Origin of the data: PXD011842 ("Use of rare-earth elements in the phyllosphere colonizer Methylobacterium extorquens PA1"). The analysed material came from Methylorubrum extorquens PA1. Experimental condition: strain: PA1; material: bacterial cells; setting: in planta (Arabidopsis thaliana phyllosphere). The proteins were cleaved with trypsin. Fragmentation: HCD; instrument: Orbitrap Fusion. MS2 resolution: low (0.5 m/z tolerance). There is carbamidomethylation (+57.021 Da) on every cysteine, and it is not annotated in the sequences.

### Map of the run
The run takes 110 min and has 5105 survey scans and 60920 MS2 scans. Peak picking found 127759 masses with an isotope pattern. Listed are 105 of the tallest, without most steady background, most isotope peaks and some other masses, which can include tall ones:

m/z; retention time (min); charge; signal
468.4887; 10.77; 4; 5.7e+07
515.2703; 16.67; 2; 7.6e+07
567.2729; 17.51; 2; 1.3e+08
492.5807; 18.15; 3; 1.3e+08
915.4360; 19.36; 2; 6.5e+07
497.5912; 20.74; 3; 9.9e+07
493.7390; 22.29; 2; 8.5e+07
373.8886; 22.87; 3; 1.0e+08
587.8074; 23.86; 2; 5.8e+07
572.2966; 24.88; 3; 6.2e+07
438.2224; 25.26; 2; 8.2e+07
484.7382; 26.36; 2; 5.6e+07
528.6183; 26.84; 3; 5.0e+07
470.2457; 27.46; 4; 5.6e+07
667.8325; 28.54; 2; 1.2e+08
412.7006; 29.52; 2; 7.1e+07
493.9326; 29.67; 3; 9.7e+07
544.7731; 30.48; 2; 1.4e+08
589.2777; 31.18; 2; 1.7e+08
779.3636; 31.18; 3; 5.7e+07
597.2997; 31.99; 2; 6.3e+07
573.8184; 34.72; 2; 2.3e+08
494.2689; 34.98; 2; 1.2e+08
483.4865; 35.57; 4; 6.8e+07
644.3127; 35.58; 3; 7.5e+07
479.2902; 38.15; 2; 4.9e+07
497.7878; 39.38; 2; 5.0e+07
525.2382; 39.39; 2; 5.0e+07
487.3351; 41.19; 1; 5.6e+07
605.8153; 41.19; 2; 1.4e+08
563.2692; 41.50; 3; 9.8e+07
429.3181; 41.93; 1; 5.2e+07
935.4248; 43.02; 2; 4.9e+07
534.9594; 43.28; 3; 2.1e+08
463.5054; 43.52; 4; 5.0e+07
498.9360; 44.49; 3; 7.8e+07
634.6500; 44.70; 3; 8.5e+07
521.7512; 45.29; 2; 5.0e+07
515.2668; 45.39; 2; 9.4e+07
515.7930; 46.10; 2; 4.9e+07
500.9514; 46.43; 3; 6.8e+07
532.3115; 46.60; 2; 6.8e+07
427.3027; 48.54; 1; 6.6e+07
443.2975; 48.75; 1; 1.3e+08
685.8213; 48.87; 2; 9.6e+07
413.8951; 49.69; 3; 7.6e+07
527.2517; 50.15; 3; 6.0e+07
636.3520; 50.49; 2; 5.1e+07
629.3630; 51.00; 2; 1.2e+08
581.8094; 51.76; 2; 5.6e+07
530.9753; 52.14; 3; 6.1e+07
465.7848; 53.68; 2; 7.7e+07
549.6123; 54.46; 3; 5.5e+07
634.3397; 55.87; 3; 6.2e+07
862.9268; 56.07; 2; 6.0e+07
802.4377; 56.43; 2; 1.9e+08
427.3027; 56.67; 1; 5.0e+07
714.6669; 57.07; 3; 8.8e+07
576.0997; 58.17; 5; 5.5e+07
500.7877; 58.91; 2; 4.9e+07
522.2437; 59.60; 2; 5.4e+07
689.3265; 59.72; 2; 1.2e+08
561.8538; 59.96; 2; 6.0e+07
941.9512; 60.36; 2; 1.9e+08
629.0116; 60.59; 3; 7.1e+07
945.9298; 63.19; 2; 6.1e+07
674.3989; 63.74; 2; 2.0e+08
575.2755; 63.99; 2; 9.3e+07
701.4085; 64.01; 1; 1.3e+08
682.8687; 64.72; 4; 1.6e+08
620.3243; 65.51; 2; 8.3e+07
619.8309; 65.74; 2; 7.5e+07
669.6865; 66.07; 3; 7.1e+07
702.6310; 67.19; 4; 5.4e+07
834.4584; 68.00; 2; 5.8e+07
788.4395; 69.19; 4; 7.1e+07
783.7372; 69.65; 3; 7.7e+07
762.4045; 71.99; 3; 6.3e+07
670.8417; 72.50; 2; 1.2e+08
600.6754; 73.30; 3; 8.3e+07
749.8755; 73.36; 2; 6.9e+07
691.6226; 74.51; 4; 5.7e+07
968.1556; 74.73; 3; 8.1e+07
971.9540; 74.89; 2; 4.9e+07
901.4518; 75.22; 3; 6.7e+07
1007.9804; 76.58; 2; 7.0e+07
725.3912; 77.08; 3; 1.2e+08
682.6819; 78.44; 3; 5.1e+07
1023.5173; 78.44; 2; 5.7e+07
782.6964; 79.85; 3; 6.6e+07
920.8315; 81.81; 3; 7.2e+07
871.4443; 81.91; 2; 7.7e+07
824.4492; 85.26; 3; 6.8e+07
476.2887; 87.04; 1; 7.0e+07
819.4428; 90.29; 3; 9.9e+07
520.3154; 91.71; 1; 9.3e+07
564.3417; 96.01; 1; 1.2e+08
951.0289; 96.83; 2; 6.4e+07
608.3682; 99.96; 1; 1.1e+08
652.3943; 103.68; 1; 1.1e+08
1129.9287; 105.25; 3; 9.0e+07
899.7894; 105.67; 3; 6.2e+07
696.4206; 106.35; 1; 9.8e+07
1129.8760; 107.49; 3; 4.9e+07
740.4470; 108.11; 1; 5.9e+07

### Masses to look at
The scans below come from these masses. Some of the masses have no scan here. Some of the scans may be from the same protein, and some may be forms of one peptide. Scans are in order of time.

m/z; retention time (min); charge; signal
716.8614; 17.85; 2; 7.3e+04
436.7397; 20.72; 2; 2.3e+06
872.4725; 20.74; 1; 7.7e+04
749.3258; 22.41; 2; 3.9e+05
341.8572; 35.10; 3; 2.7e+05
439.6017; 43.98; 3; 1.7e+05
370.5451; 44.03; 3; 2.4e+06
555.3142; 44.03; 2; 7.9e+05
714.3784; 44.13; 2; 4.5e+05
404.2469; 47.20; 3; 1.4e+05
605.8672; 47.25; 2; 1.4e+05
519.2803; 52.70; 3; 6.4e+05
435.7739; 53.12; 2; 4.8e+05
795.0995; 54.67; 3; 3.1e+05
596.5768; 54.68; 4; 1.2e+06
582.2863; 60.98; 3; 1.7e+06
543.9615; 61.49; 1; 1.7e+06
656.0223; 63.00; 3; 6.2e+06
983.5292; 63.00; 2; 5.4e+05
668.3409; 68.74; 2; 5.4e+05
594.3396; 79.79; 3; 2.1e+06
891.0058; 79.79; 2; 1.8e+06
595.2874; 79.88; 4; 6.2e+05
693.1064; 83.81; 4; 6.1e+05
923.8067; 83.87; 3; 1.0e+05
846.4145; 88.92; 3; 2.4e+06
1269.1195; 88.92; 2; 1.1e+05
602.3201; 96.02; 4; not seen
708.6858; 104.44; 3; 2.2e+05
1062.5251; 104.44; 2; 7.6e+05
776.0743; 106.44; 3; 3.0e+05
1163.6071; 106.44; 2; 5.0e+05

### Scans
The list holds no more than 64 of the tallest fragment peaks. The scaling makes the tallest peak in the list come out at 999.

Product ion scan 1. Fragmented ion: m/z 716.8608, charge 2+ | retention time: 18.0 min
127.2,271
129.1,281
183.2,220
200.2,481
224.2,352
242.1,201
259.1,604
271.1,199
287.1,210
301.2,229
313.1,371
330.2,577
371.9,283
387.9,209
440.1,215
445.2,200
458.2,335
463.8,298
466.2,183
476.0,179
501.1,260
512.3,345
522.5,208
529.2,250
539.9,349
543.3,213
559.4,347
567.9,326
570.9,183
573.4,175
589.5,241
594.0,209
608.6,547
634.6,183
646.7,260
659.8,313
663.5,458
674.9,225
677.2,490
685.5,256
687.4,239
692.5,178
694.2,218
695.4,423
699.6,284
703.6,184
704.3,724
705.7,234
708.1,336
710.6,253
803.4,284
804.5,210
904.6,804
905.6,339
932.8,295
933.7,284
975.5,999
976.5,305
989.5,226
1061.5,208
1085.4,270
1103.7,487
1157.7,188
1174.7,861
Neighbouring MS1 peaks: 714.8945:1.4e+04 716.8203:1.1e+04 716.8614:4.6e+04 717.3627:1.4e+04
Rank 1: [Carbamyl]-SKAQATVDNAQTR
Est. probability: 85%
Protein: DUF4170 domain-containing protein (BK022_12385, A0A1S1P095, Methylorubrum extorquens)
Fragment assignments: 704.3 (y6), 803.4 (y7), 904.6 (y8), 975.5 (y9), 1103.7 (y10), 1174.7 (y11), 259.1 (b2), 330.2 (b3), 458.2 (b4), 529.2 (b5), 687.4 (y6-NH3), 242.1 (b2-NH3), 313.1 (b3-NH3), 512.3 (b5-NH3), 708.1 (precursor-H2O++), 905.6 (y8 isotope), 976.5 (y9 isotope)

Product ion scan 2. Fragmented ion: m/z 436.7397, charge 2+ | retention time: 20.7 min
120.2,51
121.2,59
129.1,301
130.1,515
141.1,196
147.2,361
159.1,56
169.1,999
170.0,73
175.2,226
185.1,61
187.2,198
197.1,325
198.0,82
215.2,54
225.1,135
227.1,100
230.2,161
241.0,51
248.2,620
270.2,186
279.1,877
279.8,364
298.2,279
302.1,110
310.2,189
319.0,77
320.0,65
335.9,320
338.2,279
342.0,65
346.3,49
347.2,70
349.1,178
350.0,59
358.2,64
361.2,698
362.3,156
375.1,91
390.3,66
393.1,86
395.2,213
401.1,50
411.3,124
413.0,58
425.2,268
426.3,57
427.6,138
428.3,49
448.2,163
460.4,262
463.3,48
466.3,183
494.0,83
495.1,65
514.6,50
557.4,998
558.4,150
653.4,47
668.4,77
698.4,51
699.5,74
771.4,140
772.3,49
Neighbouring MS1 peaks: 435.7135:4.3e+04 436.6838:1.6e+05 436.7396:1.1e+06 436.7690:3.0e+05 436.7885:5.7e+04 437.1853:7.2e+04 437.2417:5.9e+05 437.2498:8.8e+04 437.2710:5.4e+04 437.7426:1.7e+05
Rank 1: EGEPVITK
Est. probability: 99%
Protein: Putative Isochorismatase hydrolase (TK0001_1673, A0A2N9ALQ6, Methylorubrum extorquens)
Fragment assignments: 147.2 (y1), 248.2 (y2), 361.2 (y3), 460.4 (y4), 557.4 (y5), 279.1 (y5++), 187.2 (b2), 129.1 (y1-H2O), 130.1 (y1-NH3), 230.2 (y2-H2O), 668.4 (y6-H2O), 169.1 (b2-H2O), 298.2 (b3-H2O), 395.2 (b4-H2O), 159.1 (a2), 698.4 (a7), 362.3 (y3 isotope), 558.4 (y5 isotope)

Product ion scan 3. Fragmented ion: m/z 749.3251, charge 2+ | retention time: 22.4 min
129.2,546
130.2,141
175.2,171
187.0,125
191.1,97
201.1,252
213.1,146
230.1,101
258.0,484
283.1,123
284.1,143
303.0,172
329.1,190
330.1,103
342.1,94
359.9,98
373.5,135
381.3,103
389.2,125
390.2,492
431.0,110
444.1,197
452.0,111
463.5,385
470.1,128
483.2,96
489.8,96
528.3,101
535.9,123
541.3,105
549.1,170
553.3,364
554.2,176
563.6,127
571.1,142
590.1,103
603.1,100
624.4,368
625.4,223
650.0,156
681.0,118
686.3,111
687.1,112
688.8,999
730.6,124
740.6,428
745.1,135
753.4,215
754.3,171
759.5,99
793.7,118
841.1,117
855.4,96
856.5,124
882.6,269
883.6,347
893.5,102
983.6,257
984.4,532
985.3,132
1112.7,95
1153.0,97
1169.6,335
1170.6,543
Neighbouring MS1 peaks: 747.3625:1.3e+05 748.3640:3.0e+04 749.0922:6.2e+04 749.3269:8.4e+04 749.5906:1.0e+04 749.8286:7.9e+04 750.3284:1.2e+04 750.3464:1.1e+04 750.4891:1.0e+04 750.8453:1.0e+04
Rank 1: GAEAGETEEAYSQR
Est. probability: 99%
Protein: Aminotransferase class III-fold pyridoxal phosphate-dependent enzyme (KEC54_16230, A0AAX3W9N1, Methylorubrum extorquens)
Fragment assignments: 175.2 (y1), 303.0 (y2), 390.2 (y3), 553.3 (y4), 624.4 (y5), 753.4 (y6), 882.6 (y7), 983.6 (y8), 1112.7 (y9), 1169.6 (y10), 129.2 (b2), 258.0 (b3), 329.1 (b4), 856.5 (b9-H2O), 230.1 (a3), 740.6 (precursor-H2O++), 554.2 (y4 isotope)

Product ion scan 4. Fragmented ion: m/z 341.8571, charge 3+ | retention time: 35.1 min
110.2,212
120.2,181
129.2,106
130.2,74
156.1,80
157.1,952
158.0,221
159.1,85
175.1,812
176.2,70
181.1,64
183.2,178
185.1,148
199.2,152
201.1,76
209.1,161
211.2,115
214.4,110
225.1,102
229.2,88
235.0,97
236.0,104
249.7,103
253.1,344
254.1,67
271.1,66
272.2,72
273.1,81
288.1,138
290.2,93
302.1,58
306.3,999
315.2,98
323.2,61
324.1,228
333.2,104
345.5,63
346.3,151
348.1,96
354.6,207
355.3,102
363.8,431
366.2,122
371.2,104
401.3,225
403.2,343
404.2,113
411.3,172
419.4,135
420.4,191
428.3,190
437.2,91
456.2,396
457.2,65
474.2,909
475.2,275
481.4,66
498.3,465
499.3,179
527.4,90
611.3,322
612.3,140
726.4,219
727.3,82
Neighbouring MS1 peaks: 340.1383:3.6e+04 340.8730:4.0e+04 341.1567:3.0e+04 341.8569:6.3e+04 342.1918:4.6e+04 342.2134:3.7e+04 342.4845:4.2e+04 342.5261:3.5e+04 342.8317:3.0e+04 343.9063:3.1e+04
Rank 1: ALIDHALDR
Est. probability: 98%
Protein: Nucleotidyltransferase family protein (KEC54_25490, A0AAX3WE52, Methylorubrum extorquens)
Fragment assignments: 175.1 (y1), 290.2 (y2), 403.2 (y3), 474.2 (y4), 611.3 (y5), 306.3 (y5++), 726.4 (y6), 363.8 (y6++), 420.4 (y7++), 185.1 (b2), 272.2 (y2-H2O), 273.1 (y2-NH3), 302.1 (b6-H2O++), 157.1 (a2 or y1-H2O), 404.2 (y3 isotope), 475.2 (y4 isotope), 612.3 (y5 isotope), 727.3 (y6 isotope)

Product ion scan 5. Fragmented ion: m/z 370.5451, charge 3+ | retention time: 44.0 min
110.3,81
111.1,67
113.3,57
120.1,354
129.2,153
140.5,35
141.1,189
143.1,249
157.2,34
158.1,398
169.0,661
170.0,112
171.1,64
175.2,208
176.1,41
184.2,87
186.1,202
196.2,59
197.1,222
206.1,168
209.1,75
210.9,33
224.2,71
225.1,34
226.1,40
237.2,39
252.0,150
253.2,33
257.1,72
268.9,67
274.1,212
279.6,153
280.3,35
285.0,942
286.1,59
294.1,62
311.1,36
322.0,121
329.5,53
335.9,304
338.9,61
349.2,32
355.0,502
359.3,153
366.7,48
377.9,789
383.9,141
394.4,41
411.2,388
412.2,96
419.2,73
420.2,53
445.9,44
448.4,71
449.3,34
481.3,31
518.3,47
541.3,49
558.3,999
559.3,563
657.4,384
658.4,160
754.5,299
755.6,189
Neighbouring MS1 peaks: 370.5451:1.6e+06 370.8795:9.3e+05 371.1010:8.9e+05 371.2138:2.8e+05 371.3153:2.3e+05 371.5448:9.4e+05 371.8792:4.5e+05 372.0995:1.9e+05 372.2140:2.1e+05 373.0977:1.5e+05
Rank 1: NAGIPVFHVR
Est. probability: 99%
Protein: Putative Isochorismatase hydrolase (TK0001_1673, A0A2N9ALQ6, Methylorubrum extorquens)
Fragment assignments: 175.2 (y1), 274.1 (y2), 411.2 (y3), 206.1 (y3++), 558.3 (y4), 657.4 (y5), 329.5 (y5++), 754.5 (y6), 377.9 (y6++), 186.1 (b2), 257.1 (y2-NH3), 541.3 (y4-NH3), 169.0 (b2-NH3), 226.1 (b3-NH3), 158.1 (a2), 120.1 (F immonium), 412.2 (y3 isotope), 658.4 (y5 isotope), 755.6 (y6 isotope)

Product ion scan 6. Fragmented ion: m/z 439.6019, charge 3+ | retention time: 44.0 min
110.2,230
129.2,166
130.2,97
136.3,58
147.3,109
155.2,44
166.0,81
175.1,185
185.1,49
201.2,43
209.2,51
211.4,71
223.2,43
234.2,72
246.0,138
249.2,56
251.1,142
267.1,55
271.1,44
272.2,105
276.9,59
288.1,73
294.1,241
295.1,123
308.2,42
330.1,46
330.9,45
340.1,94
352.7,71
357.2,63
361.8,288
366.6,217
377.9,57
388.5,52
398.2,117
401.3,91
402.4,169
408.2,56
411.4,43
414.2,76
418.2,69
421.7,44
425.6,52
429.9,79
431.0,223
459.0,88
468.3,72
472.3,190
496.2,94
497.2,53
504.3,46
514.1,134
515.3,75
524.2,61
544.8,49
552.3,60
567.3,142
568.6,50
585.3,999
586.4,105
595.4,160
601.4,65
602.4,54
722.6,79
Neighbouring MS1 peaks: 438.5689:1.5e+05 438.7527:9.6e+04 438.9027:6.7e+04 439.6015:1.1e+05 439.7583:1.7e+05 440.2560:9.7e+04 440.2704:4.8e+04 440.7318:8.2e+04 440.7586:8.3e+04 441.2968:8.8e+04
Rank 1: [Carbamyl]-ARPQVHALLLR
Est. probability: 70%
Protein: MxaR protein, predicted ATPase (mxaR, A0A2N9AKL9, Methylorubrum extorquens), if the peptide is right
Fragment assignments: 175.1 (y1), 288.1 (y2), 401.3 (y3), 585.3 (y5), 722.6 (y6), 361.8 (y6++), 411.4 (y7++), 496.2 (b4), 595.4 (b5), 366.6 (b6++), 402.4 (b7++), 459.0 (b8++), 340.1 (a3), 586.4 (y5 isotope)

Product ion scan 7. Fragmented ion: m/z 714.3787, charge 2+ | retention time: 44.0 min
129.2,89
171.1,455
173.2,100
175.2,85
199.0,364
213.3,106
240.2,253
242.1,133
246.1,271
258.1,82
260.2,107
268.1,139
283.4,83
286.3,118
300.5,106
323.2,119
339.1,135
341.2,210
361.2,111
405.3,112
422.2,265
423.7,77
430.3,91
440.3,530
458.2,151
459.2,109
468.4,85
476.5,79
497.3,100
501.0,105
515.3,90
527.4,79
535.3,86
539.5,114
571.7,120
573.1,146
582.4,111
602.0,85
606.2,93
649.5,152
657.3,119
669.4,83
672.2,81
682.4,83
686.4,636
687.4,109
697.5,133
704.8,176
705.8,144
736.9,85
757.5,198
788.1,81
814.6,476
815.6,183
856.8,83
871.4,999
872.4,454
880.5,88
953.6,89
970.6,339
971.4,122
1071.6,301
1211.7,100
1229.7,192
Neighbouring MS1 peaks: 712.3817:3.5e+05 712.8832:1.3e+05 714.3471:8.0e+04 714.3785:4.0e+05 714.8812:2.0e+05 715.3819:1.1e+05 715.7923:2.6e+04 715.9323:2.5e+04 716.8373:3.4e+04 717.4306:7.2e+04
Rank 1: VVSATVGGAPLDDAR
Est. probability: 99%
Protein: Bifunctional metallophosphatase/5'-nucleotidase (KEC54_08540, A0AAX3WL05, Methylorubrum extorquens)
Fragment assignments: 175.2 (y1), 246.1 (y2), 361.2 (y3), 476.5 (y4), 686.4 (y6), 757.5 (y7), 814.6 (y8), 871.4 (y9), 970.6 (y10), 1071.6 (y11), 1229.7 (y13), 199.0 (b2), 286.3 (b3), 669.4 (y6-NH3), 527.4 (y11-H2O++), 1211.7 (y13-H2O), 268.1 (b3-H2O), 339.1 (b4-H2O), 440.3 (b5-H2O), 539.5 (b6-H2O), 171.1 (a2), 258.1 (a3), 430.3 (a5), 458.2 (b5 or y4-H2O), 687.4 (y6 isotope), 815.6 (y8 isotope), 872.4 (y9 isotope)

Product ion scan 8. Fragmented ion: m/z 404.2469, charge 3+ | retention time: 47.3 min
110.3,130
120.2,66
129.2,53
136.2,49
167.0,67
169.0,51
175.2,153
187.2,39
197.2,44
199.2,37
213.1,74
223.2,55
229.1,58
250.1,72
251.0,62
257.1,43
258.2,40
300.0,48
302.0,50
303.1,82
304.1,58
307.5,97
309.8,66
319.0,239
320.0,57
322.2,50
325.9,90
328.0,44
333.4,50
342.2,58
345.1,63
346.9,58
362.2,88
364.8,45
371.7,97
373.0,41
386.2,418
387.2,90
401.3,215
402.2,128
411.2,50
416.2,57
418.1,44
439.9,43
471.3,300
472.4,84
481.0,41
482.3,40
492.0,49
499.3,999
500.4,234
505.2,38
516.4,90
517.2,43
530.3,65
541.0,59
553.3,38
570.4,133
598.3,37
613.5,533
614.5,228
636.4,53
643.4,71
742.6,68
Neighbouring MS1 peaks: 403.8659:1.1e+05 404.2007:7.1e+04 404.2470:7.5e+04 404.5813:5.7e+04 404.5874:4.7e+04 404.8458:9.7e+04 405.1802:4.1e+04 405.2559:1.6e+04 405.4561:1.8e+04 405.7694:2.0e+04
Rank 1: RTQIVPDLIR
Est. probability: 99%
Protein: MxaR protein, predicted ATPase (mxaR, A0A2N9AKL9, Methylorubrum extorquens)
Fragment assignments: 175.2 (y1), 401.3 (y3), 516.4 (y4), 613.5 (y5), 307.5 (y5++), 386.2 (b3), 499.3 (b4), 482.3 (b4-NH3), 129.2 (a1), 471.3 (a4), 387.2 (b3 isotope), 500.4 (b4 isotope), 614.5 (y5 isotope)

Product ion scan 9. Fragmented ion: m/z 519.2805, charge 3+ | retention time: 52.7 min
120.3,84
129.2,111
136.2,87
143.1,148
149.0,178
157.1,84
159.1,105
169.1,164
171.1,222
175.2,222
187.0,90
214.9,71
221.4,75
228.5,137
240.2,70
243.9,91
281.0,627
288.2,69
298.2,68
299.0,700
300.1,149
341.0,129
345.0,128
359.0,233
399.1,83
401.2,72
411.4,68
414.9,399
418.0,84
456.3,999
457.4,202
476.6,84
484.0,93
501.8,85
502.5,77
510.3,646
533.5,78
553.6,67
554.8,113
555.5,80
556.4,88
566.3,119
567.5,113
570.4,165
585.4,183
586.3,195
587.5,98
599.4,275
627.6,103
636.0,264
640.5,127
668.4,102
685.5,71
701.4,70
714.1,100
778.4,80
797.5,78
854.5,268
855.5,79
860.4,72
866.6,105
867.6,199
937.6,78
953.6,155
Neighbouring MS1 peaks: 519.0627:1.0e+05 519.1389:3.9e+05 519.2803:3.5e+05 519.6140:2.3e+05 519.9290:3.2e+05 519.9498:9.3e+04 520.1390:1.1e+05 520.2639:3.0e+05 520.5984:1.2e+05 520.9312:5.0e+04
Rank 1: EGVMRLEGVEPAIR
Est. probability: 99%
Protein: Putative Isochorismatase hydrolase (TK0001_1673, A0A2N9ALQ6, Methylorubrum extorquens)
Fragment assignments: 175.2 (y1), 288.2 (y2), 456.3 (y4), 585.4 (y5), 570.4 (y10++), 636.0 (y11++), 685.5 (y12++), 714.1 (y13++), 476.6 (y13+++), 187.0 (b2), 599.4 (b11++), 157.1 (y1-H2O), 169.1 (b2-H2O), 668.4 (b6-H2O), 797.5 (b7-H2O), 854.5 (b8-H2O), 159.1 (a2), 399.1 (b4-H2O or b7-H2O++), 457.4 (y4 isotope), 855.5 (b8-H2O isotope)

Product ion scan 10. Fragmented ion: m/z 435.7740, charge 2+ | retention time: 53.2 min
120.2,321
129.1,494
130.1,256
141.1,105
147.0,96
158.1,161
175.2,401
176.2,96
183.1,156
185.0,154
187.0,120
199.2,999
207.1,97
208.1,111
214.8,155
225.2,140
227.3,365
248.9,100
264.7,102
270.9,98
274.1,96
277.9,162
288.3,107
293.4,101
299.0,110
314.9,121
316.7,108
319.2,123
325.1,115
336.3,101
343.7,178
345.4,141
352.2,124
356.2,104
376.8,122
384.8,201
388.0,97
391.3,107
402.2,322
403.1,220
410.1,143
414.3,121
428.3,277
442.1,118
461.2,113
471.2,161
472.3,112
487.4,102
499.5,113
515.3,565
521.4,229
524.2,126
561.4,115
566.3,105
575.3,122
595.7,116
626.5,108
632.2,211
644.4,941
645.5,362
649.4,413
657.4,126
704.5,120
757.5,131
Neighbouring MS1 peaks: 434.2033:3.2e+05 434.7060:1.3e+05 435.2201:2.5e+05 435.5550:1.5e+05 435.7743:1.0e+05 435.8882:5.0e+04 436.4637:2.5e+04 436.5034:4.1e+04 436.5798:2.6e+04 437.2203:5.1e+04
Rank 1: LIELGGIR
Est. probability: 98%
Protein: Bifunctional metallophosphatase/5'-nucleotidase (KEC54_08540, A0AAX3WL05, Methylorubrum extorquens)
Fragment assignments: 175.2 (y1), 288.3 (y2), 345.4 (y3), 402.2 (y4), 515.3 (y5), 644.4 (y6), 757.5 (y7), 227.3 (b2), 356.2 (b3), 158.1 (y1-NH3), 199.2 (a2), 645.5 (y6 isotope)

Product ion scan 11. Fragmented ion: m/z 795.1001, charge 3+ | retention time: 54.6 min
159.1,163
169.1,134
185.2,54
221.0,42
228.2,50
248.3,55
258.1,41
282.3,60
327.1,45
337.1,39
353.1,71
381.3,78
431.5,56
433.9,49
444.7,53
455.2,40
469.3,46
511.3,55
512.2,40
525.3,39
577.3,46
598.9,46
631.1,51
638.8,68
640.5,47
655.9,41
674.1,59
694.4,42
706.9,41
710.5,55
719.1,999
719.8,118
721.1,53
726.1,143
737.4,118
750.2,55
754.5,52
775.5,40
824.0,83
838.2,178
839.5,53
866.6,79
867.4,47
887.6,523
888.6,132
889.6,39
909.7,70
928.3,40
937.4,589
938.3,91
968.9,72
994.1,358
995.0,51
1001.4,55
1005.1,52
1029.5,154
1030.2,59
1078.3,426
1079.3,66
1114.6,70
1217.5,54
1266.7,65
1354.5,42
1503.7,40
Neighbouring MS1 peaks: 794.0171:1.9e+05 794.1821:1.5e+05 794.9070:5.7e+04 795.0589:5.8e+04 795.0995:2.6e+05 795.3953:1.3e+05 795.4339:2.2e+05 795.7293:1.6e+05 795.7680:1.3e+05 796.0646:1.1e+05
Rank 1: TGAPAIVVSDERDALLETGGGVKK
Est. probability: 99%
Protein: Nucleotidyltransferase family protein (KEC54_25490, A0AAX3WE52, Methylorubrum extorquens)
Fragment assignments: 431.5 (y4), 775.5 (y8), 444.7 (y9++), 838.2 (y16++), 887.6 (y17++), 937.4 (y18++), 1029.5 (y20++), 719.1 (y21+++), 159.1 (b2), 327.1 (b4), 511.3 (b6), 598.9 (b12++)

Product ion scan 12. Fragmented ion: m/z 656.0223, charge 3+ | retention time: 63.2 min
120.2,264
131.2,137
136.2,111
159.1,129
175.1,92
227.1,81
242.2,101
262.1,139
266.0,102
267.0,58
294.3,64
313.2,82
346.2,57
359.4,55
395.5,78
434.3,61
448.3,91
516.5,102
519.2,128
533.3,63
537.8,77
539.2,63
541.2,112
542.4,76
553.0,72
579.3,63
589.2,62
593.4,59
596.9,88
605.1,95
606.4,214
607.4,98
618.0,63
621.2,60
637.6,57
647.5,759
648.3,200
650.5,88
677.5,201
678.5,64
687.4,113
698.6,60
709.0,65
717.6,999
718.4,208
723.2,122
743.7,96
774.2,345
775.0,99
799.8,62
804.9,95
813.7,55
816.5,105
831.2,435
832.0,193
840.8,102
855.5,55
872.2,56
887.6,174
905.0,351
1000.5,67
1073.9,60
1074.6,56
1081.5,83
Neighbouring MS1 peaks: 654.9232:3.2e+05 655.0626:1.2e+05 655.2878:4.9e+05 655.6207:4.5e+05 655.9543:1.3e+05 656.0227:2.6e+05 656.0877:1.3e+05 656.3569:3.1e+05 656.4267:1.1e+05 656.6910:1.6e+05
Rank 1: SAFNLGFRPTVVASATATR
Est. probability: 99%
Protein: Putative Isochorismatase hydrolase (TK0001_1673, A0A2N9ALQ6, Methylorubrum extorquens)
Fragment assignments: 175.1 (y1), 448.3 (y4), 519.2 (y5), 606.4 (y6), 677.5 (y7), 717.6 (y14++), 774.2 (y15++), 831.2 (y16++), 905.0 (y17++), 159.1 (b2), 533.3 (b5), 1074.6 (b10-NH3), 887.6 (b18-H2O++), 131.2 (a2), 516.5 (y15+++ or b5-NH3), 120.2 (F immonium), 607.4 (y6 isotope), 678.5 (y7 isotope)

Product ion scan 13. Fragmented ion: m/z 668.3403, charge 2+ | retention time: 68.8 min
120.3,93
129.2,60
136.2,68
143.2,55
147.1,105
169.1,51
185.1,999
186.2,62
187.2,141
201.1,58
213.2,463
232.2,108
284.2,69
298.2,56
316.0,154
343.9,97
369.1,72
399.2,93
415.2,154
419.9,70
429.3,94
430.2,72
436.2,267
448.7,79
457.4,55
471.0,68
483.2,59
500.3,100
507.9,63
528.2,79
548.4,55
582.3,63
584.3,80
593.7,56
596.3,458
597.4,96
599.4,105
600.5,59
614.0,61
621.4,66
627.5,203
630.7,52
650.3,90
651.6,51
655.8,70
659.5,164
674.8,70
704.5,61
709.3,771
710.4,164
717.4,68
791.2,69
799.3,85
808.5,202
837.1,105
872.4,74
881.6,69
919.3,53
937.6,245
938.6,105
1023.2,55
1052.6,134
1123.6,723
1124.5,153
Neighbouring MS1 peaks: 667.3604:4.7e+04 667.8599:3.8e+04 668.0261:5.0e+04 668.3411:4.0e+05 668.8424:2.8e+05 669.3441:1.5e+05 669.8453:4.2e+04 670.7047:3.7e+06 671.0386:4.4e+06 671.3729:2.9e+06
Rank 1: LVADEVICGFGR
Est. probability: 99%
Protein: Aminotransferase class III-fold pyridoxal phosphate-dependent enzyme (KEC54_16230, A0AAX3W9N1, Methylorubrum extorquens)
Fragment assignments: 232.2 (y2), 436.2 (y4), 596.3 (y5), 709.3 (y6), 808.5 (y7), 937.6 (y8), 1052.6 (y9), 1123.6 (y10), 213.2 (b2), 284.2 (b3), 399.2 (b4), 528.2 (b5), 627.5 (b6), 185.1 (a2), 500.3 (a5), 599.4 (a6), 659.5 (precursor-H2O++), 120.3 (F immonium), 597.4 (y5 isotope), 710.4 (y6 isotope), 938.6 (y8 isotope), 1124.5 (y10 isotope)

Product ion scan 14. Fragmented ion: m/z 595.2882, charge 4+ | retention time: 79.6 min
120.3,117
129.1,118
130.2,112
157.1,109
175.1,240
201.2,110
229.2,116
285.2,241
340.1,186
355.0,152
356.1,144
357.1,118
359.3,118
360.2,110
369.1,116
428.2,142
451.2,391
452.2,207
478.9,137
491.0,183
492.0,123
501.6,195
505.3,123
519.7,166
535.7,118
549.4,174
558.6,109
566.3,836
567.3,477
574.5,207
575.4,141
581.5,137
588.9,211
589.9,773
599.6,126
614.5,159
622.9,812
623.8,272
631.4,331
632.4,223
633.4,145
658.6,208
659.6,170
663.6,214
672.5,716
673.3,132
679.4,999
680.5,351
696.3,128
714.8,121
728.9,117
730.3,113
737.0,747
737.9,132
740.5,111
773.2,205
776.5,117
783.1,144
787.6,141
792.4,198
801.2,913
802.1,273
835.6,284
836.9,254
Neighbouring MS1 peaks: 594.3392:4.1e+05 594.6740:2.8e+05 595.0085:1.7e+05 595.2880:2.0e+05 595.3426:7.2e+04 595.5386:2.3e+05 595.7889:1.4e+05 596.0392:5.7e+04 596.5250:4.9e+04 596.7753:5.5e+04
Rank 1: FHDTDRLTEEVEAGVLDFER
Est. probability: 99%
Protein: MxaR protein, predicted ATPase (mxaR, A0A2N9AKL9, Methylorubrum extorquens)
Fragment assignments: 175.1 (y1), 451.2 (y3), 566.3 (y4), 679.4 (y5), 285.2 (b2), 622.9 (b10++), 672.5 (b11++), 737.0 (b12++), 801.2 (b14++), 680.5 (y5 isotope)

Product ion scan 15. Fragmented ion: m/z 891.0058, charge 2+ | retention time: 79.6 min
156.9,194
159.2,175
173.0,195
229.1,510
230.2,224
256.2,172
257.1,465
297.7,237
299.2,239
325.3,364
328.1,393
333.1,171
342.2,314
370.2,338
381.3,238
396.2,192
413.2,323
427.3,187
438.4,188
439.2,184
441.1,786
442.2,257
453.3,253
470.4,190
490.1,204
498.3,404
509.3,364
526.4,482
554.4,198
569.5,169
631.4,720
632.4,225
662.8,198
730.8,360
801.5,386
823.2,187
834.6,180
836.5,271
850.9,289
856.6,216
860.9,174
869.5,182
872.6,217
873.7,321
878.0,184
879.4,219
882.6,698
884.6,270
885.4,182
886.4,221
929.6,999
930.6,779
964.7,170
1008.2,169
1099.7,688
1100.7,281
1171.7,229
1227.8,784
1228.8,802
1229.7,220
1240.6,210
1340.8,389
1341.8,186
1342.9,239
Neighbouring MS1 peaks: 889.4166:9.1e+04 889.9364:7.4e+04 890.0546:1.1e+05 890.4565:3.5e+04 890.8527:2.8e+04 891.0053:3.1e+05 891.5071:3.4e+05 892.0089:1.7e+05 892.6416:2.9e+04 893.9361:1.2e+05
Rank 1: ALGGAALGAGLGAAVGGLATGR
Est. probability: 99%
Protein: Glycine zipper domain-containing protein (KEC54_04725, A0AAX3WHR9, Methylorubrum extorquens)
Fragment assignments: 631.4 (y7), 801.5 (y9), 872.6 (y10), 929.6 (y11), 1099.7 (y13), 1227.8 (y15), 1340.8 (y16), 299.2 (b4), 370.2 (b5), 554.4 (b7), 834.6 (b11-H2O), 526.4 (a7), 632.4 (y7 isotope), 1100.7 (y13 isotope), 1341.8 (y16 isotope)

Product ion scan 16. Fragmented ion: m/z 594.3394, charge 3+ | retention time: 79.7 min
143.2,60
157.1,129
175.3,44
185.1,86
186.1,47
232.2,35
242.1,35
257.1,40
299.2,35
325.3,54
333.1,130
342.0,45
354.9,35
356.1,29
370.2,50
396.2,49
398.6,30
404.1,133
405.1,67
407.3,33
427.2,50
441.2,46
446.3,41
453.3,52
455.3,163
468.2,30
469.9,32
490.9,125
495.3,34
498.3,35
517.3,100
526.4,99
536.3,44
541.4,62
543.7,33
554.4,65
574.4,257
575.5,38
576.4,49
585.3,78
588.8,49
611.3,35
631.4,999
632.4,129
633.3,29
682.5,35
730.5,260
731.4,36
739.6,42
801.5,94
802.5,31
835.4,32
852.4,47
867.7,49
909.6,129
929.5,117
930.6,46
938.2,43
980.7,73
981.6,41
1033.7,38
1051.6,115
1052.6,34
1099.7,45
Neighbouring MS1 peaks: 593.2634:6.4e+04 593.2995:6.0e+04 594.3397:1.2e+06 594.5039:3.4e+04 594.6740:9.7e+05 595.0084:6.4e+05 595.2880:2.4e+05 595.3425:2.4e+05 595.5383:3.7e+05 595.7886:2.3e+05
The same neutral mass as scan 15, at another charge and at about the same time. The peaks in common include scan 15's b4, b5, b7, y7, y9, y11 and y13.
Rank 1: ALGGAALGAGLGAAVGGLATGR
Est. probability: 99%
Protein: Glycine zipper domain-containing protein (KEC54_04725, A0AAX3WHR9, Methylorubrum extorquens)
Fragment assignments: 175.3 (y1), 232.2 (y2), 333.1 (y3), 404.1 (y4), 517.3 (y5), 574.4 (y6), 631.4 (y7), 730.5 (y8), 801.5 (y9), 929.5 (y11), 1099.7 (y13), 185.1 (b2), 242.1 (b3), 299.2 (b4), 370.2 (b5), 554.4 (b7), 611.3 (b8), 682.5 (b9), 852.4 (b11), 909.6 (b12), 455.3 (b12++), 980.7 (b13), 490.9 (b13++), 1051.6 (b14), 536.3 (b7-H2O), 157.1 (a2 or y1-H2O), 526.4 (b14++ or a7), 575.5 (y6 isotope), 632.4 (y7 isotope), 731.4 (y8 isotope), 802.5 (y9 isotope), 930.6 (y11 isotope), 981.6 (b13 isotope), 1052.6 (b14 isotope)

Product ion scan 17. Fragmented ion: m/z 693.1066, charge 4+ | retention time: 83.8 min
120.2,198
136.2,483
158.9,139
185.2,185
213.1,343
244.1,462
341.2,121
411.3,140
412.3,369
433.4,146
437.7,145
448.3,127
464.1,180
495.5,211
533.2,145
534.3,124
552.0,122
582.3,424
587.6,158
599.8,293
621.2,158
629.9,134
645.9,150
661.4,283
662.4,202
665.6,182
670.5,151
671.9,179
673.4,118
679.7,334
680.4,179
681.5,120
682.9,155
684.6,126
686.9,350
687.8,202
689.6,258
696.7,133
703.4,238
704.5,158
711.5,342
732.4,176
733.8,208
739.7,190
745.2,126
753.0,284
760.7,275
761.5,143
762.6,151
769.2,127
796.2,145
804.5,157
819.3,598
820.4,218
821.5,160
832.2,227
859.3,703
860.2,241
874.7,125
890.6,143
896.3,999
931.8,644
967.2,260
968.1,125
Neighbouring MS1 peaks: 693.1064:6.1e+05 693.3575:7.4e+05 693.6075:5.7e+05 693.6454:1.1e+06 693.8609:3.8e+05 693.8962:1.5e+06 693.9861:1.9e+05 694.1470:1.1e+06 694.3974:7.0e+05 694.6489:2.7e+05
Rank 1: FRDVKDLDIVGVFPDYASAQTAWR
Est. probability: 99%
Protein: DUF4170 domain-containing protein (BK022_12385, A0A1S1P095, Methylorubrum extorquens)
Fragment assignments: 533.2 (y4), 661.4 (y5), 732.4 (y6), 819.3 (y7), 890.6 (y8), 761.5 (b6), 495.5 (b8++), 552.0 (b9++), 629.9 (b11++), 679.7 (b12++), 753.0 (b13++), 859.3 (b15++), 136.2 (Y immonium), 158.9 (W immonium), 820.4 (y7 isotope)

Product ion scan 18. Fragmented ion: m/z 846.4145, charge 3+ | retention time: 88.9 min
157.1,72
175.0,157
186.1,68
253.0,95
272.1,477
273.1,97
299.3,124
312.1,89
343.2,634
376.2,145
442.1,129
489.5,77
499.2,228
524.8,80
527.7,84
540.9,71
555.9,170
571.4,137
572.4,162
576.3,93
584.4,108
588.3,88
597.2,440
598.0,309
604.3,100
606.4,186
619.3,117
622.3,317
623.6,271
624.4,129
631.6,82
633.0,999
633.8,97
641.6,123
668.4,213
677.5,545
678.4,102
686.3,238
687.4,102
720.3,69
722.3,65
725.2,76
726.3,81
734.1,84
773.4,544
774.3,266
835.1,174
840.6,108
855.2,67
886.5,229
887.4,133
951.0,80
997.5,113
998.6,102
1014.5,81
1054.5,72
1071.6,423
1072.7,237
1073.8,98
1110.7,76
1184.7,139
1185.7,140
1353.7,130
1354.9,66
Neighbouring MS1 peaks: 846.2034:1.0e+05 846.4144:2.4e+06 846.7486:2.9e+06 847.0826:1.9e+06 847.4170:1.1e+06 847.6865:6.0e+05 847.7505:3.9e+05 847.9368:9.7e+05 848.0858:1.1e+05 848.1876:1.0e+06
Rank 1: HDAGPGSPYDLTAAIGQISDEVAPR
Est. probability: 99%
Protein: Putative Isochorismatase hydrolase (TK0001_1673, A0A2N9ALQ6, Methylorubrum extorquens)
Fragment assignments: 175.0 (y1), 272.1 (y2), 343.2 (y3), 571.4 (y5), 686.3 (y6), 773.4 (y7), 886.5 (y8), 1014.5 (y9), 1071.6 (y10), 1184.7 (y11), 253.0 (b2), 622.3 (b7), 997.5 (b10), 499.2 (b10++), 1110.7 (b11), 555.9 (b11++), 606.4 (b12++), 1353.7 (b14), 677.5 (b14++), 734.1 (b15++), 157.1 (y1-H2O), 1054.5 (y10-NH3), 619.3 (y12-H2O++), 604.3 (b7-H2O), 633.0 (b13-H2O++), 668.4 (y6-H2O or b14-H2O++), 840.6 (precursor-H2O+++), 687.4 (y6 isotope), 774.3 (y7 isotope), 887.4 (y8 isotope), 1072.7 (y10 isotope)

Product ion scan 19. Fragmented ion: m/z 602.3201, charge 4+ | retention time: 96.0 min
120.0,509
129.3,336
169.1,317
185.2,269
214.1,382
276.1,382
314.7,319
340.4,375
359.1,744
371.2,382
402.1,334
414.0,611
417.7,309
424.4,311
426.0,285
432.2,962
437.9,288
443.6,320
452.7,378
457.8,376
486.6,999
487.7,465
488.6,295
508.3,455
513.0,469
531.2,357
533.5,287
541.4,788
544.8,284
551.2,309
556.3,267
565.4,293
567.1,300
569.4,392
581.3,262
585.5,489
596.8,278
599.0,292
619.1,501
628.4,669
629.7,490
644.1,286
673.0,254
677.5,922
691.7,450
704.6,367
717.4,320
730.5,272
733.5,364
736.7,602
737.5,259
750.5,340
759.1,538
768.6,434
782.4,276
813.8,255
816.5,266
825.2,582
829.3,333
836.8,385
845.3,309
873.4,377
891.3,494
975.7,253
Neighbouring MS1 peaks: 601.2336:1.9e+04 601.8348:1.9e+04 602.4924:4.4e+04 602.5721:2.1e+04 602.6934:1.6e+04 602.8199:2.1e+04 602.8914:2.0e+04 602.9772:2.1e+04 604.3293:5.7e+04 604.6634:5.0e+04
Rank 1: SHDPAIELAETLKELMPVPTSK
Est. probability: 90%
Protein: Aminotransferase class III-fold pyridoxal phosphate-dependent enzyme (KEC54_16230, A0AAX3W9N1, Methylorubrum extorquens)
Fragment assignments: 432.2 (y4), 531.2 (y5), 628.4 (y6), 565.4 (y10++), 829.3 (y15++), 508.3 (b5), 750.5 (b7)

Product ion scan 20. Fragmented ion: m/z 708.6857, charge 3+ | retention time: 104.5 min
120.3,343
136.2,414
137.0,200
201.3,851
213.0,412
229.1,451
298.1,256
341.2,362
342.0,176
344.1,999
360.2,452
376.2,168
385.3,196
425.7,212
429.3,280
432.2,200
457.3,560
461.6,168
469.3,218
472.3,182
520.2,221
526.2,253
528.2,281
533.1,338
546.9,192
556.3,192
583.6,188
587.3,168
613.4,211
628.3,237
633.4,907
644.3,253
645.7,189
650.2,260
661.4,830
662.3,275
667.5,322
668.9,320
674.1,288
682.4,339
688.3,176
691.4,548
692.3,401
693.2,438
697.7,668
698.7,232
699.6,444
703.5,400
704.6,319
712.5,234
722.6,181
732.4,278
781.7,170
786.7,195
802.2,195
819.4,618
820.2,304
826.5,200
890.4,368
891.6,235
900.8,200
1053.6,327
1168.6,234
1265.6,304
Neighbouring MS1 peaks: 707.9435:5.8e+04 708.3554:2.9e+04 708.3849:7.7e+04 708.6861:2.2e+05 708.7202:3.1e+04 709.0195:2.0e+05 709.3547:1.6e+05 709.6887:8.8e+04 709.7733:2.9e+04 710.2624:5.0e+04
Compared with scan 17, this peptide measures about 645.36 Da lighter. Shared peaks include scan 17's y4, y5, y7 and y8.
Rank 1: DLDIVGVFPDYASAQTAWR
Est. probability: 99%
Protein: DUF4170 domain-containing protein (BK022_12385, A0A1S1P095, Methylorubrum extorquens)
Fragment assignments: 432.2 (y3), 533.1 (y4), 661.4 (y5), 819.4 (y7), 890.4 (y8), 1053.6 (y9), 1168.6 (y10), 1265.6 (y11), 633.4 (y11++), 229.1 (b2), 344.1 (b3), 457.3 (b4), 556.3 (b5), 613.4 (b6), 712.5 (b7), 201.3 (a2), 429.3 (a4), 644.3 (y5-NH3 or b12-H2O++), 732.4 (y6 or b14++), 120.3 (F immonium), 136.2 (Y immonium), 662.3 (y5 isotope), 820.2 (y7 isotope)

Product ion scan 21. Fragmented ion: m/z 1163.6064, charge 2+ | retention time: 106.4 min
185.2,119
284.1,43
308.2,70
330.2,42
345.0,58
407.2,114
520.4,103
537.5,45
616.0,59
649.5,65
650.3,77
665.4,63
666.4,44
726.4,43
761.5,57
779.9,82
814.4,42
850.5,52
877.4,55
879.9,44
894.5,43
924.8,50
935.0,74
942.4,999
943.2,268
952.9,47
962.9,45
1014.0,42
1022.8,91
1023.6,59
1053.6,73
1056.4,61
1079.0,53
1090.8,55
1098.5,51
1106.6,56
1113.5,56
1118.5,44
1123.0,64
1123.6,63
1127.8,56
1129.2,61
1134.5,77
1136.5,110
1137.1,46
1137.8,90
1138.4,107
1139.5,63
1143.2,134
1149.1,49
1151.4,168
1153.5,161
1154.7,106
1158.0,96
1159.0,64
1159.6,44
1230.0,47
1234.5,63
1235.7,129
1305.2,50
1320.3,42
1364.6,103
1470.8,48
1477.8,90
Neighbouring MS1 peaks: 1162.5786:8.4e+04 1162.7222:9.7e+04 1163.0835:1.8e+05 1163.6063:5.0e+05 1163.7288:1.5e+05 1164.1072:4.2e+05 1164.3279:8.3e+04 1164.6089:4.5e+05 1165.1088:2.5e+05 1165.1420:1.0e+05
Rank 1: IAVCPPLVIEPDEIDTLFER
Est. probability: 90%
Protein: Aminotransferase class III-fold pyridoxal phosphate-dependent enzyme (KEC54_16230, A0AAX3W9N1, Methylorubrum extorquens)
Fragment assignments: 665.4 (y5), 1022.8 (y8), 1137.8 (y9), 942.4 (y16++), 185.2 (b2), 850.5 (b8), 1023.6 (y8 isotope)

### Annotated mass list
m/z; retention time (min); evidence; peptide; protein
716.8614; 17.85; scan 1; [Carbamyl]-SKAQATVDNAQTR; DUF4170 domain-containing protein (A0A1S1P095)
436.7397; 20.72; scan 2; EGEPVITK; Putative Isochorismatase hydrolase (A0A2N9ALQ6)
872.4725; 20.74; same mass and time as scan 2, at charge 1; EGEPVITK; Putative Isochorismatase hydrolase (A0A2N9ALQ6)
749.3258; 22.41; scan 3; GAEAGETEEAYSQR; Aminotransferase class III-fold pyridoxal phosphate-dependent enzyme (A0AAX3W9N1)
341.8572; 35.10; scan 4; ALIDHALDR; Nucleotidyltransferase family protein (A0AAX3WE52)
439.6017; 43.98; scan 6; [Carbamyl]-ARPQVHALLLR (uncertain); mxaR, if the peptide is right
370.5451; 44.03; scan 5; NAGIPVFHVR; Putative Isochorismatase hydrolase (A0A2N9ALQ6)
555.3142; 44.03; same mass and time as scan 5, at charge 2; NAGIPVFHVR; Putative Isochorismatase hydrolase (A0A2N9ALQ6)
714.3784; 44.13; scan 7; VVSATVGGAPLDDAR; Bifunctional metallophosphatase/5'-nucleotidase (A0AAX3WL05)
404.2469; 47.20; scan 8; RTQIVPDLIR; mxaR
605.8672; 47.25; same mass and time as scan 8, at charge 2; RTQIVPDLIR; mxaR
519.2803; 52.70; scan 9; EGVMRLEGVEPAIR; Putative Isochorismatase hydrolase (A0A2N9ALQ6)
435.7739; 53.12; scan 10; LIELGGIR; Bifunctional metallophosphatase/5'-nucleotidase (A0AAX3WL05)
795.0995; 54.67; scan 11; TGAPAIVVSDERDALLETGGGVKK; Nucleotidyltransferase family protein (A0AAX3WE52)
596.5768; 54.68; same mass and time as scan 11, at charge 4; TGAPAIVVSDERDALLETGGGVKK; Nucleotidyltransferase family protein (A0AAX3WE52)
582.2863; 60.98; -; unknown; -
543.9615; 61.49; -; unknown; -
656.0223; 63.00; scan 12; SAFNLGFRPTVVASATATR; Putative Isochorismatase hydrolase (A0A2N9ALQ6)
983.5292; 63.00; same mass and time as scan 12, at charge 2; SAFNLGFRPTVVASATATR; Putative Isochorismatase hydrolase (A0A2N9ALQ6)
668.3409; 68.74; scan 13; LVADEVICGFGR; Aminotransferase class III-fold pyridoxal phosphate-dependent enzyme (A0AAX3W9N1)
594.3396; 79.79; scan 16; ALGGAALGAGLGAAVGGLATGR; Glycine zipper domain-containing protein (A0AAX3WHR9)
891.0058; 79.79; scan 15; ALGGAALGAGLGAAVGGLATGR; Glycine zipper domain-containing protein (A0AAX3WHR9)
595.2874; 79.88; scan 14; FHDTDRLTEEVEAGVLDFER; mxaR
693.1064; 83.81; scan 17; FRDVKDLDIVGVFPDYASAQTAWR; DUF4170 domain-containing protein (A0A1S1P095)
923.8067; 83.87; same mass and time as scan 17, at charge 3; FRDVKDLDIVGVFPDYASAQTAWR; DUF4170 domain-containing protein (A0A1S1P095)
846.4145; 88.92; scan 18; HDAGPGSPYDLTAAIGQISDEVAPR; Putative Isochorismatase hydrolase (A0A2N9ALQ6)
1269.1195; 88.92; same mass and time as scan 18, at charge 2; HDAGPGSPYDLTAAIGQISDEVAPR; Putative Isochorismatase hydrolase (A0A2N9ALQ6)
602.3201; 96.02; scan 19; SHDPAIELAETLKELMPVPTSK; Aminotransferase class III-fold pyridoxal phosphate-dependent enzyme (A0AAX3W9N1)
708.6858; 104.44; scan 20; DLDIVGVFPDYASAQTAWR; DUF4170 domain-containing protein (A0A1S1P095)
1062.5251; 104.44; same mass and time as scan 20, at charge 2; DLDIVGVFPDYASAQTAWR; DUF4170 domain-containing protein (A0A1S1P095)
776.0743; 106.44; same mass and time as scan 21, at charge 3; IAVCPPLVIEPDEIDTLFER; Aminotransferase class III-fold pyridoxal phosphate-dependent enzyme (A0AAX3W9N1)
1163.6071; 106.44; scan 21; IAVCPPLVIEPDEIDTLFER; Aminotransferase class III-fold pyridoxal phosphate-dependent enzyme (A0AAX3W9N1)

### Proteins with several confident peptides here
- Scans 1, 17 and 20: 3 peptides of DUF4170 domain-containing protein (BK022_12385, A0A1S1P095, Methylorubrum extorquens). These scans cover residues 27-63 of its 75 residues.
- Scans 2, 5, 9, 12 and 18: 5 peptides of Putative Isochorismatase hydrolase (TK0001_1673, A0A2N9ALQ6, Methylorubrum extorquens). These scans cover residues 36-49, 60-102 and 142-160 of its 199 residues.
- Scans 3, 13, 19 and 21: 4 peptides of Aminotransferase class III-fold pyridoxal phosphate-dependent enzyme (KEC54_16230, A0AAX3W9N1, Methylorubrum extorquens). These scans cover residues 87-108, 186-199, 252-263 and 421-440 of its 463 residues.
- Scans 4 and 11: 2 peptides of Nucleotidyltransferase family protein (KEC54_25490, A0AAX3WE52, Methylorubrum extorquens). These scans cover residues 42-50 and 78-101 of its 248 residues.
- Scans 7 and 10: 2 peptides of Bifunctional metallophosphatase/5'-nucleotidase (KEC54_08540, A0AAX3WL05, Methylorubrum extorquens). These scans cover residues 154-161 and 430-444 of its 504 residues.
- Scans 8 and 14: 2 peptides of MxaR protein, predicted ATPase (mxaR, A0A2N9AKL9, Methylorubrum extorquens). These scans cover residues 203-222 and 325-334 of its 343 residues. Scan 6 may belong here too.